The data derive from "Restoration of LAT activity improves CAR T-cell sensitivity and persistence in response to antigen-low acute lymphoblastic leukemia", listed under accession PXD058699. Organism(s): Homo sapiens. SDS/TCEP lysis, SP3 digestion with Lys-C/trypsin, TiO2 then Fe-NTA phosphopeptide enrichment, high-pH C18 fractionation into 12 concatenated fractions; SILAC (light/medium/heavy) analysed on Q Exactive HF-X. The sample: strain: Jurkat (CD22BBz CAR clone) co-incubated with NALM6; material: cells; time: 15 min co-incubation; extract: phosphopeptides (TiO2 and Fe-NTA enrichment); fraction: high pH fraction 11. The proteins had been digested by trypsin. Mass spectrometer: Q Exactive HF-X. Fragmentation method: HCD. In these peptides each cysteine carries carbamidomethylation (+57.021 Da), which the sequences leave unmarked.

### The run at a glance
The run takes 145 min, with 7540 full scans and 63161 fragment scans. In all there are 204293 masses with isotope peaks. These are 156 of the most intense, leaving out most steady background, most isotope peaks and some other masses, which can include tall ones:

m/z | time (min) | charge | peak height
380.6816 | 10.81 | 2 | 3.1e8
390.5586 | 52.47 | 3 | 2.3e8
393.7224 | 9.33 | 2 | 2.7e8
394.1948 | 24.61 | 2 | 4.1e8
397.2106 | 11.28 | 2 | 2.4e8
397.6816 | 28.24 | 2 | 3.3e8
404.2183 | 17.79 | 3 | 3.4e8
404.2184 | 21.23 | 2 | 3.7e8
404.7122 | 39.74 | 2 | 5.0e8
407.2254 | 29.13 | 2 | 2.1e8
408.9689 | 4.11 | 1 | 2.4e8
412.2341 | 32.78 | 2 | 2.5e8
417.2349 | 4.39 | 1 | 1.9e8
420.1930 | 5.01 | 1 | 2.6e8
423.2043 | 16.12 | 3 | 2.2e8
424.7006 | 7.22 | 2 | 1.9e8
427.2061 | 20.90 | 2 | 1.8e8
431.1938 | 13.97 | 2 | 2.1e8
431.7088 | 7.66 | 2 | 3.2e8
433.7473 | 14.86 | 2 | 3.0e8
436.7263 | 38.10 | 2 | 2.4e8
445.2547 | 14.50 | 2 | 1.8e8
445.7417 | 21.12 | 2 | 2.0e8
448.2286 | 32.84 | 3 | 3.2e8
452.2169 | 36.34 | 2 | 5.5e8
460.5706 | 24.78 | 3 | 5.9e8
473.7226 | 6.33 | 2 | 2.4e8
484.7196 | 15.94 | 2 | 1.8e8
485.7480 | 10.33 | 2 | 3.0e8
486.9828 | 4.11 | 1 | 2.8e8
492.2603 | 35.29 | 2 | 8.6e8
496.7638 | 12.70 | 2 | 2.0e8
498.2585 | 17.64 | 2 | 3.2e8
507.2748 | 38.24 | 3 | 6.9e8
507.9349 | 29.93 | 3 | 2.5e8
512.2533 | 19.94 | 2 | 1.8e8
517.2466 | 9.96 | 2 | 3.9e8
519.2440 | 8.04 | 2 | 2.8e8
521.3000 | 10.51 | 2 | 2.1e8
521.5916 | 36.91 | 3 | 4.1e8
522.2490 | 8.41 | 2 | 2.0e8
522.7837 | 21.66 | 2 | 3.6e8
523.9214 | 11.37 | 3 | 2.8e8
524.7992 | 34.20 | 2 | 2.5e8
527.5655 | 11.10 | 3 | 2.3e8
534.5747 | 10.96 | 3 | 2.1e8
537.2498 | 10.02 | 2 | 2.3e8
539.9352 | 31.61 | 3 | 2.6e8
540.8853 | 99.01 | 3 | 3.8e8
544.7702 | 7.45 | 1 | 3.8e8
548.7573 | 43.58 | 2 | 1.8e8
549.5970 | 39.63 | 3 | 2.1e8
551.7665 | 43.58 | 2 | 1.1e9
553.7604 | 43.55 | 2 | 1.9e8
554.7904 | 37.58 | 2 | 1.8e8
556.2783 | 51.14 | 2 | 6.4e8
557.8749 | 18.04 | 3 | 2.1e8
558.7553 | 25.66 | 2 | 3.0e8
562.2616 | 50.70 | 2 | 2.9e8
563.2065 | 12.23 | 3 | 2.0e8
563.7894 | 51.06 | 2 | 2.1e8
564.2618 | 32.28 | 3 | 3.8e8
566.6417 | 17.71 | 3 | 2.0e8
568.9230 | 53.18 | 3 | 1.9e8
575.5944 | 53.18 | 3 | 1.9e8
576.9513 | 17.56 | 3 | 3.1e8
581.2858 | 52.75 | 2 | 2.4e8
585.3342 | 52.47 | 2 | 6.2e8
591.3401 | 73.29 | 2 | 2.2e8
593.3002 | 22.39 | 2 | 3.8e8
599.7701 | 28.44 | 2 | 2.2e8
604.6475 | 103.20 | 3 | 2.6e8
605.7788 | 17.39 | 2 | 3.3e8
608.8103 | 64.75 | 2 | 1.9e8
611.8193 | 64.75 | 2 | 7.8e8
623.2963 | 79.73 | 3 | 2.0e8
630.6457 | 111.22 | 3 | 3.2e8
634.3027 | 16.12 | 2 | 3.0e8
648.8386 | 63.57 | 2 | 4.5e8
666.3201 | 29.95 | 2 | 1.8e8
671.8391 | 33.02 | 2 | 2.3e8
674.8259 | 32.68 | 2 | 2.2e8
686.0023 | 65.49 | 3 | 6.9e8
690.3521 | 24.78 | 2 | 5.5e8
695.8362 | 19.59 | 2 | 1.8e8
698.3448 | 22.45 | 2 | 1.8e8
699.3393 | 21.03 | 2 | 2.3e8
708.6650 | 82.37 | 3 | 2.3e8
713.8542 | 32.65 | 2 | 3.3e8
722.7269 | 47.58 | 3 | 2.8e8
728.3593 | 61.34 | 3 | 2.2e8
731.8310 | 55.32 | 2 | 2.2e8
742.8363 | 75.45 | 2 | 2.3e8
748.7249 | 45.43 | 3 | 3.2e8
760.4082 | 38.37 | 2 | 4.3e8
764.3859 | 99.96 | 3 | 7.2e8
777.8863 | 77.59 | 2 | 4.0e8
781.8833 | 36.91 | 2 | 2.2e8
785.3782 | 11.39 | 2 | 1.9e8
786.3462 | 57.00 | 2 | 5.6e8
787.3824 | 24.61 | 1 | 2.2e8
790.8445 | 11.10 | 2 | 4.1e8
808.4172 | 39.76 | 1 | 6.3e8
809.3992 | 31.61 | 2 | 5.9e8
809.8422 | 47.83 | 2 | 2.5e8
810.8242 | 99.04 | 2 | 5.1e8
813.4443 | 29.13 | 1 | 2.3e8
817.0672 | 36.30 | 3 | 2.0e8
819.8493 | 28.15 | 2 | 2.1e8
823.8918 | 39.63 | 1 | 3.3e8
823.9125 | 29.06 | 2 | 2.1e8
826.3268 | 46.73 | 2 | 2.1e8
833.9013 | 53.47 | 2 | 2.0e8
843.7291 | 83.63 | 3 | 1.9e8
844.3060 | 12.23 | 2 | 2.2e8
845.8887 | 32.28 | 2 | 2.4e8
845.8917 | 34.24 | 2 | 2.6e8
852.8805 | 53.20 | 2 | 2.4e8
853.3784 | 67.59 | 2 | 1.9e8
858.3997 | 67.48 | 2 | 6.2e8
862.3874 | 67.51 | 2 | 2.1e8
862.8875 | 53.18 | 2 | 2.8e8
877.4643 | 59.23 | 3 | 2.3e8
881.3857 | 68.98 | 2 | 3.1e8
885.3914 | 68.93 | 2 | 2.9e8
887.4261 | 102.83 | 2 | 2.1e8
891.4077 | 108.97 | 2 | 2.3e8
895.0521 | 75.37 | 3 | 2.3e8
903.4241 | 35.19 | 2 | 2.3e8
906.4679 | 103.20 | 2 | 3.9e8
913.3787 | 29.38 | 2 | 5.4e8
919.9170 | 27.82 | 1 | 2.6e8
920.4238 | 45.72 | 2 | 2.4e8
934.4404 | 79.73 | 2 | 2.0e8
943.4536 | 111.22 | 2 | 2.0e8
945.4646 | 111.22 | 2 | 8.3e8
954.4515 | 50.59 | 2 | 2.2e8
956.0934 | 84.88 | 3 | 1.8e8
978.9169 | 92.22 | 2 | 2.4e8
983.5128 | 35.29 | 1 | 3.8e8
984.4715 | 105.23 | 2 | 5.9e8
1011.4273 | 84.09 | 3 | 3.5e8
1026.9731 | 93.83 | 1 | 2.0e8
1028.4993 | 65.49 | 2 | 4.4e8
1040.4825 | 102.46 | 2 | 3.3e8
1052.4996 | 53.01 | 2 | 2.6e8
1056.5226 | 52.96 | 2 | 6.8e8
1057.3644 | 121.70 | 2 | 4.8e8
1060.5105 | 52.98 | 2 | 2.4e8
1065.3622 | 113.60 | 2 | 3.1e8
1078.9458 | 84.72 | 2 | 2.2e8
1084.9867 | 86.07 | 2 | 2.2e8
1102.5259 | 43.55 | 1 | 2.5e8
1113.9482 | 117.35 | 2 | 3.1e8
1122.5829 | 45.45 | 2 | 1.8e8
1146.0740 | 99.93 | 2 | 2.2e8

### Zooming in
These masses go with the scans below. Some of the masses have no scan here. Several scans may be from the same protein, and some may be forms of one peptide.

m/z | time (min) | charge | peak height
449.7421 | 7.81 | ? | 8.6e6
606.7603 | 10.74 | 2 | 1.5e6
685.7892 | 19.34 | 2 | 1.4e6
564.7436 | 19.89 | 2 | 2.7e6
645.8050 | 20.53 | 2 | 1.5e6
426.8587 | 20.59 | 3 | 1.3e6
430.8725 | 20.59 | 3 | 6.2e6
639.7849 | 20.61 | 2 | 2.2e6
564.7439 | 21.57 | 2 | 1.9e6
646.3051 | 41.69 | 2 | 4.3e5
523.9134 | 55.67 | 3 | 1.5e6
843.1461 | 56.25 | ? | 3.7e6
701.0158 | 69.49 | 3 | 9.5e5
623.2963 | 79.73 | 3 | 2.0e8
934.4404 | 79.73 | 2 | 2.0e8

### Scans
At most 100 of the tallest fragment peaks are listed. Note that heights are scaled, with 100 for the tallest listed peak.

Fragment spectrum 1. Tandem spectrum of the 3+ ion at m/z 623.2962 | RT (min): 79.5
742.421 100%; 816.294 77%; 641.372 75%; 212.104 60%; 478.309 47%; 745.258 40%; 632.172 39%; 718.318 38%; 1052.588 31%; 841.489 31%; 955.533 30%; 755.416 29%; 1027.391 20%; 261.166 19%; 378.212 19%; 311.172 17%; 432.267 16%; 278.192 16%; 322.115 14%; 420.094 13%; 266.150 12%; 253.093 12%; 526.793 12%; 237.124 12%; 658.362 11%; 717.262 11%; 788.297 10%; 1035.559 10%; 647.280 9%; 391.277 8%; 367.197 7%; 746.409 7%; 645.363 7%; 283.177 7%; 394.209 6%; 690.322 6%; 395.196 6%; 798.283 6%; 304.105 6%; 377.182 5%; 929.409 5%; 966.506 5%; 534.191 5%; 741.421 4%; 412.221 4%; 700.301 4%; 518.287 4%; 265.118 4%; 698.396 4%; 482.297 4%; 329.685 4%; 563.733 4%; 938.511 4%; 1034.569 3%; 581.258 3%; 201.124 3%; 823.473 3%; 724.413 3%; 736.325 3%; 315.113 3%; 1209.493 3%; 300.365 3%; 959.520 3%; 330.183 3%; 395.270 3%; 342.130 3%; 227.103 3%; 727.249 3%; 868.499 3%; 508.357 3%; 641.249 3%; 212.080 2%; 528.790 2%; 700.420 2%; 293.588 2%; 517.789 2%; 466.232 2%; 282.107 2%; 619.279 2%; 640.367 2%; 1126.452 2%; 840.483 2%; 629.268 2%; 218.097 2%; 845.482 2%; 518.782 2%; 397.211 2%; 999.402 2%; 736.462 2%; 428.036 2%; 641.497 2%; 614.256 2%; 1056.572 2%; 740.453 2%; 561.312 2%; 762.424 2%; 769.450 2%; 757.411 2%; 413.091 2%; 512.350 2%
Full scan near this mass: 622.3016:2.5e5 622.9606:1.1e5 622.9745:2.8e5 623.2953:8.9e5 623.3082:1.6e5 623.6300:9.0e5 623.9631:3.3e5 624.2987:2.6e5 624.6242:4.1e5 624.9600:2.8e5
First choice: HDS[+79.9663]PDLAPNVTYSLPR[+6.0201] (near certain, 99%)
Fragment matches: 278.19 y2 +PR[+6.0201], 391.28 y3 +L, 478.31 y4 +S, 641.37 y5 +Y, 742.42 y6 +T, 841.49 y7 +V, 955.53 y8 +N, 1052.59 y9 +P, 526.79 y9++, 253.09 b2 +HD, 420.09 b3 +S[+79.9663], 632.17 b5 +PD, 745.26 b6 +L, 816.29 b7 +A, 1027.39 b9 +PN, 1126.45 b10 +V, 563.73 b10++, 614.26 b11++ +T, 261.17 y2-NH3, 724.41 y6-H2O, 823.47 y7-H2O, 938.51 y8-NH3, 1034.57 y9-H2O, 1035.56 y9-NH3, 517.79 y9-H2O++, 518.29 y9-NH3++, 322.12 b3-H3PO4, 534.19 b5-H3PO4, 647.28 b6-H3PO4, 727.25 b6-H2O, 718.32 b7-H3PO4, 798.28 b7-H2O, 929.41 b9-H3PO4, 1209.49 b11-H2O, 690.32 b13-H3PO4++, 717.26 a6, 788.30 a7, 999.40 a9, 201.12 internal VT, 212.10 internal PN, 237.12 internal TY-CO, 265.12 internal TY, 311.17 internal PNV, 397.21 internal PDLA, 412.22 internal PNVT

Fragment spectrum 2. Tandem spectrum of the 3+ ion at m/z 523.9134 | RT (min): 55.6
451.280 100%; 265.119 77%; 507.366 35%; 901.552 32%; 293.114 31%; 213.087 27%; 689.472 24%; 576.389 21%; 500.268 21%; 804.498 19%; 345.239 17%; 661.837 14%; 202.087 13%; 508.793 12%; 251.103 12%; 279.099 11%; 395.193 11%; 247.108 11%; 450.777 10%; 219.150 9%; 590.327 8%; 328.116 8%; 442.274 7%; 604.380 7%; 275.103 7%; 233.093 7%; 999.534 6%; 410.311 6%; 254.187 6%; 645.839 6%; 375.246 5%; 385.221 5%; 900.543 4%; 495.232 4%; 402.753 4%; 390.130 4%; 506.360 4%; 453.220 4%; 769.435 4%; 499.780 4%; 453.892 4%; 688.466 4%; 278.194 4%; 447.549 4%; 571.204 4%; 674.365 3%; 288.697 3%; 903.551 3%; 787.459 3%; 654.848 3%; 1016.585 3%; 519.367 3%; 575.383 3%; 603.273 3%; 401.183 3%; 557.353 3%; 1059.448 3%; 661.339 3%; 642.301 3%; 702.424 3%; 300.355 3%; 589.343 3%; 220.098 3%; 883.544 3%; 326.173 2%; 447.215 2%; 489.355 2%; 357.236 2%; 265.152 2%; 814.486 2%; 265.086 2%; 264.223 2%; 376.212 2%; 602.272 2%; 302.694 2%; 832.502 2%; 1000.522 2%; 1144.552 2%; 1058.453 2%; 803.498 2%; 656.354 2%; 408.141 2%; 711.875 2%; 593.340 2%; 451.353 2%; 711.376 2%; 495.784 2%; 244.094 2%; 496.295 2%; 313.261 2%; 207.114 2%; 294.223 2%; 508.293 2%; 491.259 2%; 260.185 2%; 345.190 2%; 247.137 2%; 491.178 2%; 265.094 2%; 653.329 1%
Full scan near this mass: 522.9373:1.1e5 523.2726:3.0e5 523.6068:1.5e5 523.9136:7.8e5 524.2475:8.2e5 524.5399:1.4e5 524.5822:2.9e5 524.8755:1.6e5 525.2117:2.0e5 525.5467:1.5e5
First choice: YEYDPDIS[+79.9663]PPR[+6.0201]K[+4.0251] (near certain, 99%)
Fragment matches: 313.26 y2 +R[+6.0201]K[+4.0251], 410.31 y3 +P, 507.37 y4 +P, 254.19 y4++, 674.37 y5 +S[+79.9663], 999.53 y8 +PDI, 500.27 y8++, 293.11 b2 +YE, 571.20 b4 +YD, 489.36 y4-H2O, 576.39 y5-H3PO4, 656.35 y5-H2O, 288.70 y5-H3PO4++, 689.47 y6-H3PO4, 769.44 y6-H2O, 345.24 y6-H3PO4++, 385.22 y6-H2O++, 804.50 y7-H3PO4, 402.75 y7-H3PO4++, 901.55 y8-H3PO4, 451.28 y8-H3PO4++, 1016.59 y9-H3PO4, 508.79 y9-H3PO4++, 590.33 y10-H3PO4++, 654.85 y11-H3PO4++, 275.10 b2-H2O, 265.12 a2, 491.26 precursor-H3PO4+++, 213.09 internal DP, 251.10 internal YD-CO, 279.10 internal YD, 326.17 internal PDI, 328.12 internal DPD, 357.24 internal PPR[+6.0201], 390.13 internal EYD-H2O, 408.14 internal EYD, 491.18 internal YDPD

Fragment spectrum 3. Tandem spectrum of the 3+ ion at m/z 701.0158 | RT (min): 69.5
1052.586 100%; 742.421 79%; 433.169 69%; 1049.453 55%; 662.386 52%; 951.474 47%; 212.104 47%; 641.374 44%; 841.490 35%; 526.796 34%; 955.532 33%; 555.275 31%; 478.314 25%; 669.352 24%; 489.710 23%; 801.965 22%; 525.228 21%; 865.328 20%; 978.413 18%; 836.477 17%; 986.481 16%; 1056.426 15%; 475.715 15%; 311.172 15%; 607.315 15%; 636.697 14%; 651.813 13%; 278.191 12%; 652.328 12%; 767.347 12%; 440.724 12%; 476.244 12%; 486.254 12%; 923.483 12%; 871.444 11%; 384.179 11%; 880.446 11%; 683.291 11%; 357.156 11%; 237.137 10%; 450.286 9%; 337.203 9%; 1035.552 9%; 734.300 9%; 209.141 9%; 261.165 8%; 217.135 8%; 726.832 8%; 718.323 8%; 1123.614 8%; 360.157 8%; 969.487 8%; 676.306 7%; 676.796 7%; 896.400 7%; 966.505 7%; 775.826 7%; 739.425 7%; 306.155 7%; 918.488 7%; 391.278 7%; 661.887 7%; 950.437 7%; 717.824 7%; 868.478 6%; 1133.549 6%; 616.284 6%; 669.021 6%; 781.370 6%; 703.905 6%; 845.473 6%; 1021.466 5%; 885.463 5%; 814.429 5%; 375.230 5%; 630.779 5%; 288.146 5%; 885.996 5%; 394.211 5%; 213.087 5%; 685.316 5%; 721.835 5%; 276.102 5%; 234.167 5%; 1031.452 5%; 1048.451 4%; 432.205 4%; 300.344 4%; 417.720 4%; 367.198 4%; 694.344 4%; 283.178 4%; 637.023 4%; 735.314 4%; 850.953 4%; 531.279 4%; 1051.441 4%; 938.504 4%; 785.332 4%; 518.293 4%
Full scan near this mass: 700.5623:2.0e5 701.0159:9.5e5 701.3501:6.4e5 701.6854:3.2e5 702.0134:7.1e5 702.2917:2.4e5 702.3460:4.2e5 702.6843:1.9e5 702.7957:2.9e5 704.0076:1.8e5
Relative to scan 1, the neutral mass is about 233.16 Da heavier. Recurring here: scan 1's y3, y4, y5, y6, y7, y8, y9 and y9++. Moved by the same mass: that scan's b2 to 486.25 (b4 here), b5 to 865.33 (b7 here), b6 to 978.41 (b8 here), b7 to 1049.45 (b9 here).
First choice: AR[+6.0201]HDS[+79.9663]PDLAPNVTYSLPR[+6.0201] (near certain, 99%)
Fragment matches: 278.19 y2 +PR[+6.0201], 391.28 y3 +L, 478.31 y4 +S, 641.37 y5 +Y, 742.42 y6 +T, 841.49 y7 +V, 955.53 y8 +N, 1052.59 y9 +P, 526.80 y9++, 1123.61 y10 +A, 234.17 b2 +AR[+6.0201], 486.25 b4 +HD, 865.33 b7 +S[+79.9663]PD, 433.17 b7++, 978.41 b8 +L, 489.71 b8++, 1049.45 b9 +A, 525.23 b9++, 630.78 b11++ +PN, 261.17 y2-NH3, 938.50 y8-NH3, 1035.55 y9-NH3, 885.46 y16-H3PO4++, 966.51 y17-H3PO4++, 555.28 b5-H3PO4, 652.33 b6-H3PO4, 767.35 b7-H3PO4, 384.18 b7-H3PO4++, 880.45 b8-H3PO4, 440.72 b8-H3PO4++, 951.47 b9-H3PO4, 1031.45 b9-H2O, 476.24 b9-H3PO4++, 721.84 b13-H2O++, 1021.47 a9, 212.10 internal PN, 213.09 internal PD, 311.17 internal PNV

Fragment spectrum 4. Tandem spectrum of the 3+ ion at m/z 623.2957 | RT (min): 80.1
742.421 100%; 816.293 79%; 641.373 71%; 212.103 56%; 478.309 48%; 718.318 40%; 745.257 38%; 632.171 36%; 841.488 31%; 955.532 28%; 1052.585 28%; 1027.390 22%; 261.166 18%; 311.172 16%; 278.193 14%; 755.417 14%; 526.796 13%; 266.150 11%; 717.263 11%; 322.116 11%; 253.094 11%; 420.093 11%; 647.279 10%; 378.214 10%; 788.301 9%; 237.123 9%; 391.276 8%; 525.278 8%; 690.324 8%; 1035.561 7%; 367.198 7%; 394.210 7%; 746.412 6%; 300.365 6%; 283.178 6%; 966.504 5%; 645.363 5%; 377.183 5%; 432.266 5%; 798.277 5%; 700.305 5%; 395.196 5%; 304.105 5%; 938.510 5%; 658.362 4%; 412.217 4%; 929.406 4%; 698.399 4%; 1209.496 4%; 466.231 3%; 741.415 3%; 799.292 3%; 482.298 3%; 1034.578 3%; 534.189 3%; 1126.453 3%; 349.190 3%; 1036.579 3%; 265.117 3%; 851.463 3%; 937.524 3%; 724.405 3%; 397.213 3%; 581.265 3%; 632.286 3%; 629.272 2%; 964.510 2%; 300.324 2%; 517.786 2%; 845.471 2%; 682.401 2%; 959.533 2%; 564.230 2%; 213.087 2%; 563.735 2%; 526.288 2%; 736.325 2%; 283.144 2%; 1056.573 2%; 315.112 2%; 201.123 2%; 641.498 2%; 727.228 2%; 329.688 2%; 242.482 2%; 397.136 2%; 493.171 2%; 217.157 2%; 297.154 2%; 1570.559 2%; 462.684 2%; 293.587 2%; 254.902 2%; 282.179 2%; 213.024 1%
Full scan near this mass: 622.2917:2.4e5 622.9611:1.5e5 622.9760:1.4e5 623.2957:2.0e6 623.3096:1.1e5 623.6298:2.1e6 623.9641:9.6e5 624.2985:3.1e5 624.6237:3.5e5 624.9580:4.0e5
Same precursor as scan 1. Shared peaks include that scan's y3, y4, y5, y6, y7, y8, y9 and y9++.
First choice: HDS[+79.9663]PDLAPNVTYSLPR[+6.0201] (near certain, 99%)
Fragment matches: 278.19 y2 +PR[+6.0201], 391.28 y3 +L, 478.31 y4 +S, 641.37 y5 +Y, 742.42 y6 +T, 841.49 y7 +V, 955.53 y8 +N, 1052.59 y9 +P, 526.80 y9++, 253.09 b2 +HD, 420.09 b3 +S[+79.9663], 632.17 b5 +PD, 745.26 b6 +L, 816.29 b7 +A, 1027.39 b9 +PN, 1126.45 b10 +V, 563.74 b10++, 261.17 y2-NH3, 724.41 y6-H2O, 937.52 y8-H2O, 938.51 y8-NH3, 1034.58 y9-H2O, 1035.56 y9-NH3, 517.79 y9-H2O++, 322.12 b3-H3PO4, 647.28 b6-H3PO4, 718.32 b7-H3PO4, 798.28 b7-H2O, 929.41 b9-H3PO4, 1209.50 b11-H2O, 717.26 a6, 788.30 a7, 201.12 internal VT, 212.10 internal PN, 213.09 internal PD, 237.12 internal TY-CO, 265.12 internal TY, 282.18 internal LAP, 311.17 internal PNV, 412.22 internal PNVT, 493.17 internal S[+79.9663]PDL

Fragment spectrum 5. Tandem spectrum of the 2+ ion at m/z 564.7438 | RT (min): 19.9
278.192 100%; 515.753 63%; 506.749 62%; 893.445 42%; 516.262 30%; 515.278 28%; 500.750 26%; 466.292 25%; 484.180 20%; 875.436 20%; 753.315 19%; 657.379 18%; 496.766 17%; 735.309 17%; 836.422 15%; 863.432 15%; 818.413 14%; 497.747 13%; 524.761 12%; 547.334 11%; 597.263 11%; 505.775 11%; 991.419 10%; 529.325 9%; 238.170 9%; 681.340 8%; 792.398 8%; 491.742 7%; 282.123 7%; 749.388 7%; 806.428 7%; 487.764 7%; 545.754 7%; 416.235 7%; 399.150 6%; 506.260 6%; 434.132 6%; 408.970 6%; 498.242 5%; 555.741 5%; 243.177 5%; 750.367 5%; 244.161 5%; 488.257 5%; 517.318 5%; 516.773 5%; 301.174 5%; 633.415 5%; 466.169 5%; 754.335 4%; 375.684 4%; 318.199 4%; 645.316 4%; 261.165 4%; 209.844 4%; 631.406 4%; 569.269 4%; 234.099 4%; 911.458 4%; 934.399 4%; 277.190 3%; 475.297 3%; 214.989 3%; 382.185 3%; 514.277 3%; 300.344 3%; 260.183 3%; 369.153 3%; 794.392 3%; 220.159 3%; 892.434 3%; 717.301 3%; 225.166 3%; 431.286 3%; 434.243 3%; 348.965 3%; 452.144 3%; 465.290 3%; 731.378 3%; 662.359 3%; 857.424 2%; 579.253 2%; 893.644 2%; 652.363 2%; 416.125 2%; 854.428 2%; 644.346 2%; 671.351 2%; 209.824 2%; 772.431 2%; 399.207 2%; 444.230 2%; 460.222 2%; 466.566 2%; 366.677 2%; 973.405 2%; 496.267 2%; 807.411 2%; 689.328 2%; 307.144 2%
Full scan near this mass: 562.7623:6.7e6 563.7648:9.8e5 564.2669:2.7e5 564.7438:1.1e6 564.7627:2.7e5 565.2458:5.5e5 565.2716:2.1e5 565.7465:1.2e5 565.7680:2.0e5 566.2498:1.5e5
First choice: HGSSDISS[+79.9663]PR[+6.0201] (very likely, 95%)
Fragment matches: 278.19 y2 +PR[+6.0201], 934.40 y8, 991.42 y9 +G, 282.12 b3 +HGS, 369.15 b4 +S, 484.18 b5 +D, 597.26 b6 +I, 260.18 y2-H2O, 261.17 y2-NH3, 434.24 y4-H3PO4, 547.33 y5-H3PO4, 662.36 y6-H3PO4, 749.39 y7-H3PO4, 836.42 y8-H3PO4, 893.45 y9-H3PO4, 973.41 y9-H2O, 466.17 b5-H2O, 579.25 b6-H2O, 753.32 b8-H3PO4, 569.27 a6, 515.75 precursor-H3PO4++, 555.74 precursor-H2O++

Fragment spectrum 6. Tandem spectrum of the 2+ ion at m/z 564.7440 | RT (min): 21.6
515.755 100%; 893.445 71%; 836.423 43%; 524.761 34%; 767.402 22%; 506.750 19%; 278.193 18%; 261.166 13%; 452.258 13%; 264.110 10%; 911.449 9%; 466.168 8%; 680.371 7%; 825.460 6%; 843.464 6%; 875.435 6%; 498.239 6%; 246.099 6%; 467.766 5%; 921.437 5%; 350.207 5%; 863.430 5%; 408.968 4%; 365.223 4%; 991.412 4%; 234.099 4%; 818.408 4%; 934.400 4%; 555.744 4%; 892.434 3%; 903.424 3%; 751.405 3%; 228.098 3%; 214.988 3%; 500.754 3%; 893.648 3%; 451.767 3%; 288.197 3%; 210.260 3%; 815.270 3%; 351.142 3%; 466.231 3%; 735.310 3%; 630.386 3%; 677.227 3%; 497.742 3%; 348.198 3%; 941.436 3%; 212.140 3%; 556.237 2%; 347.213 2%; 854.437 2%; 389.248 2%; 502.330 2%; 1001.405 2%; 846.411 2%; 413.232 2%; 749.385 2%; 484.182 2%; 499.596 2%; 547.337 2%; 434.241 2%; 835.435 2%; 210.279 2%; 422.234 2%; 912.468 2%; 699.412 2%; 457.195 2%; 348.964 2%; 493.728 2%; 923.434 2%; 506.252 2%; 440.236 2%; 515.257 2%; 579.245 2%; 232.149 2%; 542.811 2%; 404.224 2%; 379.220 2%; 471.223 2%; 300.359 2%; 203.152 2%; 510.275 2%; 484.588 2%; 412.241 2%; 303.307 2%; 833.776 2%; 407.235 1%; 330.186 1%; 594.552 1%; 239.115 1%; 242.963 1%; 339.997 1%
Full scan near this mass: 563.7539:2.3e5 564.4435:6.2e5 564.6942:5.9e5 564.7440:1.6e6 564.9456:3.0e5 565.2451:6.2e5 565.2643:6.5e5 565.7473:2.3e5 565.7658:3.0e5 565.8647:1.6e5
The same precursor as scan 5, but 2 min later. A modification may sit on another residue here, which would move the fragments between the two sites. The peaks in common include that scan's y2, y8 and y9.
First choice: HGS[+79.9663]SDISSPR[+6.0201] (very likely, 90%); alternatively HGSS[+79.9663]DISSPR[+6.0201] (long shot, 5%)
The site of the modification is ambiguous.
Fragment matches, assuming the first: 278.19 y2 +PR[+6.0201], 365.22 y3 +S, 452.26 y4 +S, 680.37 y6 +DI, 767.40 y7 +S, 934.40 y8 +S[+79.9663], 991.41 y9 +G, 677.23 b6, 261.17 y2-NH3, 347.21 y3-H2O, 348.20 y3-NH3, 547.34 y5-H2O, 749.39 y7-H2O, 836.42 y8-H3PO4, 893.45 y9-H3PO4, 264.11 b3-H3PO4, 351.14 b4-H3PO4, 466.17 b5-H3PO4, 515.76 precursor-H3PO4++, 555.74 precursor-H2O++, 556.24 precursor-NH3++

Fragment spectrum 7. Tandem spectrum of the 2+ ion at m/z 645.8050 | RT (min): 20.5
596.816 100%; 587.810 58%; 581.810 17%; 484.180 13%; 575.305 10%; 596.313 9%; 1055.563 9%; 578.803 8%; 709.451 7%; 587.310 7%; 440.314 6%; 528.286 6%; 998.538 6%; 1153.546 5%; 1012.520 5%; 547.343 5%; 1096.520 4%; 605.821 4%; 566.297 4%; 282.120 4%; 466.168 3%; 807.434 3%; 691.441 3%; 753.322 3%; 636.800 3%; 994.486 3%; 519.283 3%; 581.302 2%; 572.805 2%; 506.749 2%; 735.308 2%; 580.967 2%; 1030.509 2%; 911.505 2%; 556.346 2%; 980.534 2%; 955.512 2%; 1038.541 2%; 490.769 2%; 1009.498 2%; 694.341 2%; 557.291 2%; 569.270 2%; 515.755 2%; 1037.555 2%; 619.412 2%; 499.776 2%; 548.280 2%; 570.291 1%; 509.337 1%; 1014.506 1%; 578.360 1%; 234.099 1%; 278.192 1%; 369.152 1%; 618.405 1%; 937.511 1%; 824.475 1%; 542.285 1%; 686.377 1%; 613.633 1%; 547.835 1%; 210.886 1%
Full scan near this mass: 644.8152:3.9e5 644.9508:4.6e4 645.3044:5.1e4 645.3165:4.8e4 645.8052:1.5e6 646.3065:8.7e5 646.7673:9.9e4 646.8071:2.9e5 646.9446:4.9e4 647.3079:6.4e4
Against scan 6, the neutral mass is about 162.12 Da heavier. Shifted by that mass: scan 6's y2 to 440.31 (y3 here), y8 to 1096.52 (y9 here), y9 to 1153.55 (y10 here).
First choice: HGSSDISS[+79.9663]PR[+6.0201]R[+6.0201] (very likely, 90%); alternatively HGSSDIS[+79.9663]SPR[+6.0201]R[+6.0201] (long shot, 10%)
The site of the modification is ambiguous.
Fragment matches, assuming the first: 440.31 y3 +PR[+6.0201]R[+6.0201], 694.34 y5 +SS[+79.9663], 807.43 y6 +I, 1009.50 y8 +SD, 1096.52 y9 +S, 1153.55 y10 +G, 282.12 b3 +HGS, 369.15 b4 +S, 484.18 b5 +D, 509.34 y4-H3PO4, 709.45 y6-H3PO4, 824.48 y7-H3PO4, 911.51 y8-H3PO4, 998.54 y9-H3PO4, 499.78 y9-H3PO4++, 1055.56 y10-H3PO4, 528.29 y10-H3PO4++, 466.17 b5-H2O, 753.32 b8-H3PO4, 506.75 b10-H3PO4++, 596.82 precursor-H3PO4++, 636.80 precursor-H2O++

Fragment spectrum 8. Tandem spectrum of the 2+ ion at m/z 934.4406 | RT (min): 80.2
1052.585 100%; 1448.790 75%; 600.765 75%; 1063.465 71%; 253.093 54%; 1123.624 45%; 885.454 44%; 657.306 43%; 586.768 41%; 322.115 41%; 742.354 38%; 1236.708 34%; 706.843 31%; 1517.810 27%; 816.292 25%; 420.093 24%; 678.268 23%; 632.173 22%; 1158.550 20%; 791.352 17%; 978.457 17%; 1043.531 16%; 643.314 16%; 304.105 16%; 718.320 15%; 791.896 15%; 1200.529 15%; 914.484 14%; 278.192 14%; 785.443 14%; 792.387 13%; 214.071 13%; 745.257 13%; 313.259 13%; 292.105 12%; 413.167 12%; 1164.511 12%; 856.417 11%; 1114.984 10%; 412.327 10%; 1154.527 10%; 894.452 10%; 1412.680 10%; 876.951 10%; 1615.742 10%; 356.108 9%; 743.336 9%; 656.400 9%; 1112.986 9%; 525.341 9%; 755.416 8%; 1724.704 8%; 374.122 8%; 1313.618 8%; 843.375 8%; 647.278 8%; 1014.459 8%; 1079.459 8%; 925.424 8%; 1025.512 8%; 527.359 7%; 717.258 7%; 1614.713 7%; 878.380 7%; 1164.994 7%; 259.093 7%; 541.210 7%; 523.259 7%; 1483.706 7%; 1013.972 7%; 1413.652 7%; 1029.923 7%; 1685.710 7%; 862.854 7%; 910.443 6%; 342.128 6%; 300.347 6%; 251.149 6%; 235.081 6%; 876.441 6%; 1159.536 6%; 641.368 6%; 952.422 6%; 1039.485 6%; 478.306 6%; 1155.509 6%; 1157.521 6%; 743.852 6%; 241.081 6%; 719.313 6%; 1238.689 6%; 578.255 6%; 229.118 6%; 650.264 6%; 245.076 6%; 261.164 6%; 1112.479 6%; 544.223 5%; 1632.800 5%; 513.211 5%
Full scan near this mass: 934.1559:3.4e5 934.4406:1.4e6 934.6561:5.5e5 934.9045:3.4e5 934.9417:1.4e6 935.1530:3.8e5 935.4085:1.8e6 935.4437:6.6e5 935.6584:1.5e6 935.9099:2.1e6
Same neutral mass as scan 1, in a different charge state. The peaks in common include scan 1's b3, b5, b6, b7, y2, y4, y5 and y9.
First choice: HDS[+79.9663]PDLAPNVTYSLPR[+6.0201] (near certain, 99%)
Fragment matches: 278.19 y2 +PR[+6.0201], 478.31 y4 +SL, 641.37 y5 +Y, 1052.59 y9, 1123.62 y10 +A, 1236.71 y11 +L, 1448.79 y13 +PD, 253.09 b2 +HD, 420.09 b3 +S[+79.9663], 632.17 b5 +PD, 745.26 b6 +L, 816.29 b7 +A, 261.16 y2-NH3, 1517.81 y14-H3PO4, 235.08 b2-H2O, 322.12 b3-H3PO4, 647.28 b6-H3PO4, 718.32 b7-H3PO4, 717.26 a6, 885.45 precursor-H3PO4++

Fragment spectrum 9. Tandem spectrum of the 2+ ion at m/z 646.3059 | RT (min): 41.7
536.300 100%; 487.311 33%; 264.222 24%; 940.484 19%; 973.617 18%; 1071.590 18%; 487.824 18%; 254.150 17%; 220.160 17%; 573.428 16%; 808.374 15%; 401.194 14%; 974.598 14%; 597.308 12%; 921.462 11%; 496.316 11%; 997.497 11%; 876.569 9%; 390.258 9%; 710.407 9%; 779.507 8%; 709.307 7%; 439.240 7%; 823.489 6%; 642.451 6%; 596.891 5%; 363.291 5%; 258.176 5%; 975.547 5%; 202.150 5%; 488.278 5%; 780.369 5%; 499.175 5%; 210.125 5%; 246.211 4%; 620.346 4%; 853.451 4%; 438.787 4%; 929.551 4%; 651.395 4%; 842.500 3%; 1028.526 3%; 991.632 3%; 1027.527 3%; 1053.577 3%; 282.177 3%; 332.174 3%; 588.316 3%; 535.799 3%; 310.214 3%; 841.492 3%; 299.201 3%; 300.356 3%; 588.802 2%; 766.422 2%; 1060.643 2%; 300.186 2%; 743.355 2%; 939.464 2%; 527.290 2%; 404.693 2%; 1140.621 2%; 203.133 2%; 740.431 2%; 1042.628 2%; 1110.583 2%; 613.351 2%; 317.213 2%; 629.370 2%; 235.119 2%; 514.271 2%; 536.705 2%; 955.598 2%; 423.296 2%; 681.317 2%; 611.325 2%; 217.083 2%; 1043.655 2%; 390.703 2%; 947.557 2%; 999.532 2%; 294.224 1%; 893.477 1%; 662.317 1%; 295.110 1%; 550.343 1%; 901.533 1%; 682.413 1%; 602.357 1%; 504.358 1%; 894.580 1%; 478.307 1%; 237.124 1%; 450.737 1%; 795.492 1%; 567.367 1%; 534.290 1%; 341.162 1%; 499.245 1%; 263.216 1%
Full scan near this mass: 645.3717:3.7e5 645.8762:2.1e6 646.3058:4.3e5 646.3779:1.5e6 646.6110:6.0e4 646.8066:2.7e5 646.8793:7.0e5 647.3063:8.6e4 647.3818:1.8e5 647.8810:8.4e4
First choice: T[+79.9663]LGSSDTQQLR[+6.0201] (very likely, 90%)
Fragment matches: 294.22 y2 +LR[+6.0201], 550.34 y4 +QQ, 651.40 y5 +T, 766.42 y6 +D, 853.45 y7 +S, 940.48 y8 +S, 997.50 y9 +G, 499.25 y9++, 1110.58 y10 +L, 295.11 b2 +T[+79.9663]L, 254.15 b3-H3PO4, 597.31 precursor-H3PO4++

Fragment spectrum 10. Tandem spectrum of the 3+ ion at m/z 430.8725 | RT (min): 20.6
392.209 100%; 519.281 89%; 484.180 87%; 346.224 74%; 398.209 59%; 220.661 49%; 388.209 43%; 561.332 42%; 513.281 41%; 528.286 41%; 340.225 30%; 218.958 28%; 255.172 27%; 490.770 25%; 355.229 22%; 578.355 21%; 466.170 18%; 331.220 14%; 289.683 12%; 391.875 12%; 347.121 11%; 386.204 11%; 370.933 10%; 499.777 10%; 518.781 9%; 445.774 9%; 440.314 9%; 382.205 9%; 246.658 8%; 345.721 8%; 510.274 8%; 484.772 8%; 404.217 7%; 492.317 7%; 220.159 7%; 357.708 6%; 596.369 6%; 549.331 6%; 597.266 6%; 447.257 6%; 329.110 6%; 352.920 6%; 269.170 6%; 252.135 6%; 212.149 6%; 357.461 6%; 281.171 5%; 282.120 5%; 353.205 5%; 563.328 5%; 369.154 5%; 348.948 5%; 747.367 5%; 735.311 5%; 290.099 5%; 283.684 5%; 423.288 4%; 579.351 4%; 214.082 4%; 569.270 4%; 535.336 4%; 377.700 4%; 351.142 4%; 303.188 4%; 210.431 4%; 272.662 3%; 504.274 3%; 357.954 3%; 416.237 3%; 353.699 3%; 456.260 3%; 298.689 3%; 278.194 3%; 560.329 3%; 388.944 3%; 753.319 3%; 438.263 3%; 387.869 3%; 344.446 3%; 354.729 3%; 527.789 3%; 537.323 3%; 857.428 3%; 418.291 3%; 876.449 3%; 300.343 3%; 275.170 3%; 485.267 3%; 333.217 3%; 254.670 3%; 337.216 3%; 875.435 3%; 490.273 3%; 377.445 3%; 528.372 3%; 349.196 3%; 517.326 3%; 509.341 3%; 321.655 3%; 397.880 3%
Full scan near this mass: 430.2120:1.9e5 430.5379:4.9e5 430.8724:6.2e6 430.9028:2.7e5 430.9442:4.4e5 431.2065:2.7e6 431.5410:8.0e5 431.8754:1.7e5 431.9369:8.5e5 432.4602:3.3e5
Same neutral mass as scan 7, in a different charge state and at about the same time. The peaks in common include that scan's b3, b4, b5 and y3.
First choice: HGSSDISS[+79.9663]PR[+6.0201]R[+6.0201] (near certain, 99%)
Fragment matches: 440.31 y3 +PR[+6.0201]R[+6.0201], 220.66 y3++, 404.22 y6++ +ISS[+79.9663], 282.12 b3 +HGS, 369.15 b4 +S, 484.18 b5 +D, 597.27 b6 +I, 423.29 y3-NH3, 212.15 y3-NH3++, 509.34 y4-H3PO4, 255.17 y4-H3PO4++, 596.37 y5-H3PO4, 298.69 y5-H3PO4++, 355.23 y6-H3PO4++, 456.26 y8-H3PO4++, 499.78 y9-H3PO4++, 528.29 y10-H3PO4++, 351.14 b4-H2O, 466.17 b5-H2O, 753.32 b8-H3PO4, 569.27 a6, 398.21 precursor-H3PO4+++, 290.10 internal SSD, 347.12 internal GSSD

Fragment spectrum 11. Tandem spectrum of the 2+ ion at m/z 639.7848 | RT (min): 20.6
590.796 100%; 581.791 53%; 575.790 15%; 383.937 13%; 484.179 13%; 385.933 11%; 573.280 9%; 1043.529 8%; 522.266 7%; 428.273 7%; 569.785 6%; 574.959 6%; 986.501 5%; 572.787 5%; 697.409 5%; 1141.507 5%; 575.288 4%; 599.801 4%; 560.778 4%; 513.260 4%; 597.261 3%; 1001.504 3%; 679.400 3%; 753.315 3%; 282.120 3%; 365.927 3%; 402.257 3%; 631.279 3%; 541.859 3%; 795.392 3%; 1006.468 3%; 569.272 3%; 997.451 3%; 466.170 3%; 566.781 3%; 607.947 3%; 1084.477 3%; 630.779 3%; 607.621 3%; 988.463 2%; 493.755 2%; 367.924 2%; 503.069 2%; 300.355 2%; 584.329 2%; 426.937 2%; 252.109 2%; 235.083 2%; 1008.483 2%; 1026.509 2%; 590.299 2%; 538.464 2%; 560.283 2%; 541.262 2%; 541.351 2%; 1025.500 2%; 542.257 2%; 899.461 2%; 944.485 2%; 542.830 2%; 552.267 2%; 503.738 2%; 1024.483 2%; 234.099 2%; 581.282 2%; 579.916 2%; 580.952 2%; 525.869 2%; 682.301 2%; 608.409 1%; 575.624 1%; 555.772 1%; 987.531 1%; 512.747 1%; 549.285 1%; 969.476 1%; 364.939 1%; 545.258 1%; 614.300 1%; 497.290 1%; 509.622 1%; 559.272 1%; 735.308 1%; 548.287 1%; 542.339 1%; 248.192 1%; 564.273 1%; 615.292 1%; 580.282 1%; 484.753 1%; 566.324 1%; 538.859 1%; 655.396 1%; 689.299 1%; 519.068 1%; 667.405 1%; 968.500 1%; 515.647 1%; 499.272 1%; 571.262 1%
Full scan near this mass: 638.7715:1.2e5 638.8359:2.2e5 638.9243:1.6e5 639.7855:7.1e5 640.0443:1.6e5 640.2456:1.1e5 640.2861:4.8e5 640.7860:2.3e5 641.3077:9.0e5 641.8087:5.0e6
Relative to scan 7, the neutral mass is about 12.04 Da lighter. Recurring here: scan 7's b3 and b5. Moved by the same mass: scan 7's y3 to 428.27, y5 to 682.30, y6 to 795.39, y8 to 997.45, y9 to 1084.48.
First choice: HGSSDISS[+79.9663]PRR (very likely, 85%); alternatively HGSSDIS[+79.9663]SPRR (long shot, 10%)
The site of the modification is ambiguous.
Fragment matches, assuming the first: 428.27 y3 +PRR, 682.30 y5 +SS[+79.9663], 795.39 y6 +I, 997.45 y8 +SD, 1084.48 y9 +S, 1141.51 y10 +G, 571.26 y10++, 282.12 b3 +HGS, 484.18 b5 +SD, 597.26 b6 +I, 497.29 y4-H3PO4, 584.33 y5-H3PO4, 697.41 y6-H3PO4, 899.46 y8-H3PO4, 986.50 y9-H3PO4, 493.76 y9-H3PO4++, 1043.53 y10-H3PO4, 522.27 y10-H3PO4++, 466.17 b5-H2O, 753.32 b8-H3PO4, 1006.47 b10-H3PO4, 503.74 b10-H3PO4++, 569.27 a6, 590.80 precursor-H3PO4++, 630.78 precursor-H2O++, 631.28 precursor-NH3++

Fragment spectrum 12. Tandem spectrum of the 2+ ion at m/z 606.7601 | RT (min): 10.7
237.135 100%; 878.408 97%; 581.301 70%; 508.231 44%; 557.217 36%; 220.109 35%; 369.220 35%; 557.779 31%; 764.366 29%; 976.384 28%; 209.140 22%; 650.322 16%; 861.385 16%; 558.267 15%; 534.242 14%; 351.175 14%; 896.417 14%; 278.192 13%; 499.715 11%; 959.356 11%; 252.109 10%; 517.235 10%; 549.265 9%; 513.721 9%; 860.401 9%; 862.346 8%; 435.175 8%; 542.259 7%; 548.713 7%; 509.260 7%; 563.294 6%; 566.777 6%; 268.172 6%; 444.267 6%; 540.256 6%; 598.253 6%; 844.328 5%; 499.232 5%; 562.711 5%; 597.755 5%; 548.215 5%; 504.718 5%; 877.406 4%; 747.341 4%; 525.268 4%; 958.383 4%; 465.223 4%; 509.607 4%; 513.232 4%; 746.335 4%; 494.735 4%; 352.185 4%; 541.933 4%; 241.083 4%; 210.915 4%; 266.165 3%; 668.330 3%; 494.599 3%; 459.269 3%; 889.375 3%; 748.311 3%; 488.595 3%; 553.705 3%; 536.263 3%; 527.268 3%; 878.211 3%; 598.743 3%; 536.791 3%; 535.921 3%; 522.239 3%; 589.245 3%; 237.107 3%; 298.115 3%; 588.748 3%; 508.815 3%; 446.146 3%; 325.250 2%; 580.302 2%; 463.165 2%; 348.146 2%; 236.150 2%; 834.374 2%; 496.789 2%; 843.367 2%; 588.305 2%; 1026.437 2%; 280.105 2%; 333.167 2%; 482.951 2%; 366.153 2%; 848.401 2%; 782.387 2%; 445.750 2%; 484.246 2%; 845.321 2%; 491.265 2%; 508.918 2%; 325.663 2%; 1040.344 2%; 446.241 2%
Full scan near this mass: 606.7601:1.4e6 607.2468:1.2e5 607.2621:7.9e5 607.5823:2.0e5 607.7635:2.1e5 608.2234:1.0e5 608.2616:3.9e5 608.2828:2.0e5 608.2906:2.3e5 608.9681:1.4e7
First choice: VHNNS[+79.9663]PDTSR[+6.0201] (near certain, 99%)
Fragment matches: 268.17 y2 +SR[+6.0201], 369.22 y3 +T, 484.25 y4 +D, 581.30 y5 +P, 748.31 y6 +S[+79.9663], 862.35 y7 +N, 976.38 y8 +N, 557.22 y9++ +H, 237.14 b2 +VH, 351.18 b3 +N, 465.22 b4 +N, 563.29 y5-H2O, 650.32 y6-H3PO4, 325.66 y6-H3PO4++, 764.37 y7-H3PO4, 844.33 y7-H2O, 845.32 y7-NH3, 878.41 y8-H3PO4, 958.38 y8-H2O, 959.36 y8-NH3, 508.23 y9-H3PO4++, 548.22 y9-H2O++, 548.71 y9-NH3++, 333.17 b3-H2O, 534.24 b5-H3PO4, 746.34 b7-H3PO4, 209.14 a2, 557.78 precursor-H3PO4++, 597.76 precursor-H2O++, 598.25 precursor-NH3++, 252.11 internal HN, 366.15 internal HNN

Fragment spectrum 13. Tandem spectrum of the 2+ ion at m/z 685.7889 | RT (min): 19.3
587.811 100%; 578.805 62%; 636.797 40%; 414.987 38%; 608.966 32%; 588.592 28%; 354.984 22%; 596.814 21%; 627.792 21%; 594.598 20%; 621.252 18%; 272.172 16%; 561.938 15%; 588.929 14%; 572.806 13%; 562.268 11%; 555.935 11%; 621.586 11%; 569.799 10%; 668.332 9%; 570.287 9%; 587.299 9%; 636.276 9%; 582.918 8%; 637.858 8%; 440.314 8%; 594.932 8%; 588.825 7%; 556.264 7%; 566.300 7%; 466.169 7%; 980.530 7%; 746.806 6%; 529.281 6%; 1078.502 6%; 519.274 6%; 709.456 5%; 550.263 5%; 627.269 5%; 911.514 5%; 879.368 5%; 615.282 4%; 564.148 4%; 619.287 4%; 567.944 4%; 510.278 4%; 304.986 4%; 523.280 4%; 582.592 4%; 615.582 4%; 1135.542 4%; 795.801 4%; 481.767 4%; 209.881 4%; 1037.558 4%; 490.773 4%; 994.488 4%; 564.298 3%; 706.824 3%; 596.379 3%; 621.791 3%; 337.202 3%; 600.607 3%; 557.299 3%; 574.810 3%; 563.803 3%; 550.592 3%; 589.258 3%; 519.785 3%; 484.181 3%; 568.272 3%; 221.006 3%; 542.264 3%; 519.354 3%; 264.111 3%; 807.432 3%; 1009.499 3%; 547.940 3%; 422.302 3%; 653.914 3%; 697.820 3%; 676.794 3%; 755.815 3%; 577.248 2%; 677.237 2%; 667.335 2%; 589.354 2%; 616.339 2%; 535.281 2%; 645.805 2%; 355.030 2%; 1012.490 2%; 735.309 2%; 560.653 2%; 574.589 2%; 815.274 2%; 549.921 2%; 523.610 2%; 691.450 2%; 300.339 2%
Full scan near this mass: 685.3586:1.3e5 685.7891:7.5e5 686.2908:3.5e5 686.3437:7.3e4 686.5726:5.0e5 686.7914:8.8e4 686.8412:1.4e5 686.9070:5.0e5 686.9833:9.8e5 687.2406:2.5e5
Compared with scan 10, the neutral mass is about 79.97 Da heavier. Shared peaks include that scan's y3. Moved by the same mass: scan 10's b5 to 564.15, b6 to 677.24.
First choice: HGS[+79.9663]SDISS[+79.9663]PR[+6.0201]R[+6.0201] (likely, 70%); alternatively HGS[+79.9663]SDIS[+79.9663]SPR[+6.0201]R[+6.0201] (long shot, 5%); alternatively something unlisted (long shot, 25%)
The site of the modification is ambiguous.
Fragment matches, assuming the first: 440.31 y3 +PR[+6.0201]R[+6.0201], 807.43 y6 +ISS[+79.9663], 1009.50 y8 +SD, 564.15 b5, 677.24 b6 +I, 422.30 y3-H2O, 596.38 y5-H3PO4, 709.46 y6-H3PO4, 911.51 y8-H3PO4, 1078.50 y9-H3PO4, 1135.54 y10-H3PO4, 568.27 y10-H3PO4++, 264.11 b3-H3PO4, 466.17 b5-H3PO4, 636.80 precursor-H3PO4++, 676.79 precursor-H2O++

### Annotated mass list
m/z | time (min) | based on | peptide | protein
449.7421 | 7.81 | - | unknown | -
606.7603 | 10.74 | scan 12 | VHNNS[+79.9663]PDTSR[+6.0201] | BUD13
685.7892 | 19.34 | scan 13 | HGS[+79.9663]SDISS[+79.9663]PR[+6.0201]R[+6.0201] (uncertain) | BUD13, if the peptide is right
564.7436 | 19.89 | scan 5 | HGSSDISS[+79.9663]PR[+6.0201] | BUD13
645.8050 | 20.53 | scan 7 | HGSSDISS[+79.9663]PR[+6.0201]R[+6.0201] (site uncertain) | BUD13
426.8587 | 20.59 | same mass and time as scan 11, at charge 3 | HGSSDISS[+79.9663]PRR (site uncertain) | BUD13
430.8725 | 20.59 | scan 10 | HGSSDISS[+79.9663]PR[+6.0201]R[+6.0201] | BUD13
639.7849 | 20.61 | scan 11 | HGSSDISS[+79.9663]PRR (site uncertain) | BUD13
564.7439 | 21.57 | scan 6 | HGS[+79.9663]SDISSPR[+6.0201] (site uncertain) | BUD13
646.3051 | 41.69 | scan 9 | T[+79.9663]LGSSDTQQLR[+6.0201] | BUD13
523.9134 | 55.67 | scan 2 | YEYDPDIS[+79.9663]PPR[+6.0201]K[+4.0251] | BUD13
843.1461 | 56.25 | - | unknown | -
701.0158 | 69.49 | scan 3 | AR[+6.0201]HDS[+79.9663]PDLAPNVTYSLPR[+6.0201] | BUD13
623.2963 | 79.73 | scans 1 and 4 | HDS[+79.9663]PDLAPNVTYSLPR[+6.0201] | BUD13
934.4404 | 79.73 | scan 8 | HDS[+79.9663]PDLAPNVTYSLPR[+6.0201] | BUD13

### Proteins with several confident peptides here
- Scans 1, 2, 3, 4, 5, 6, 7, 8, 9, 10, 11 and 12: 7 peptides of BUD13 homolog (BUD13, Q9BRD0). These scans cover residues 233-253, 255-265, 267-284 and 318-329 of its 619 residues. Scan 13 may belong here too.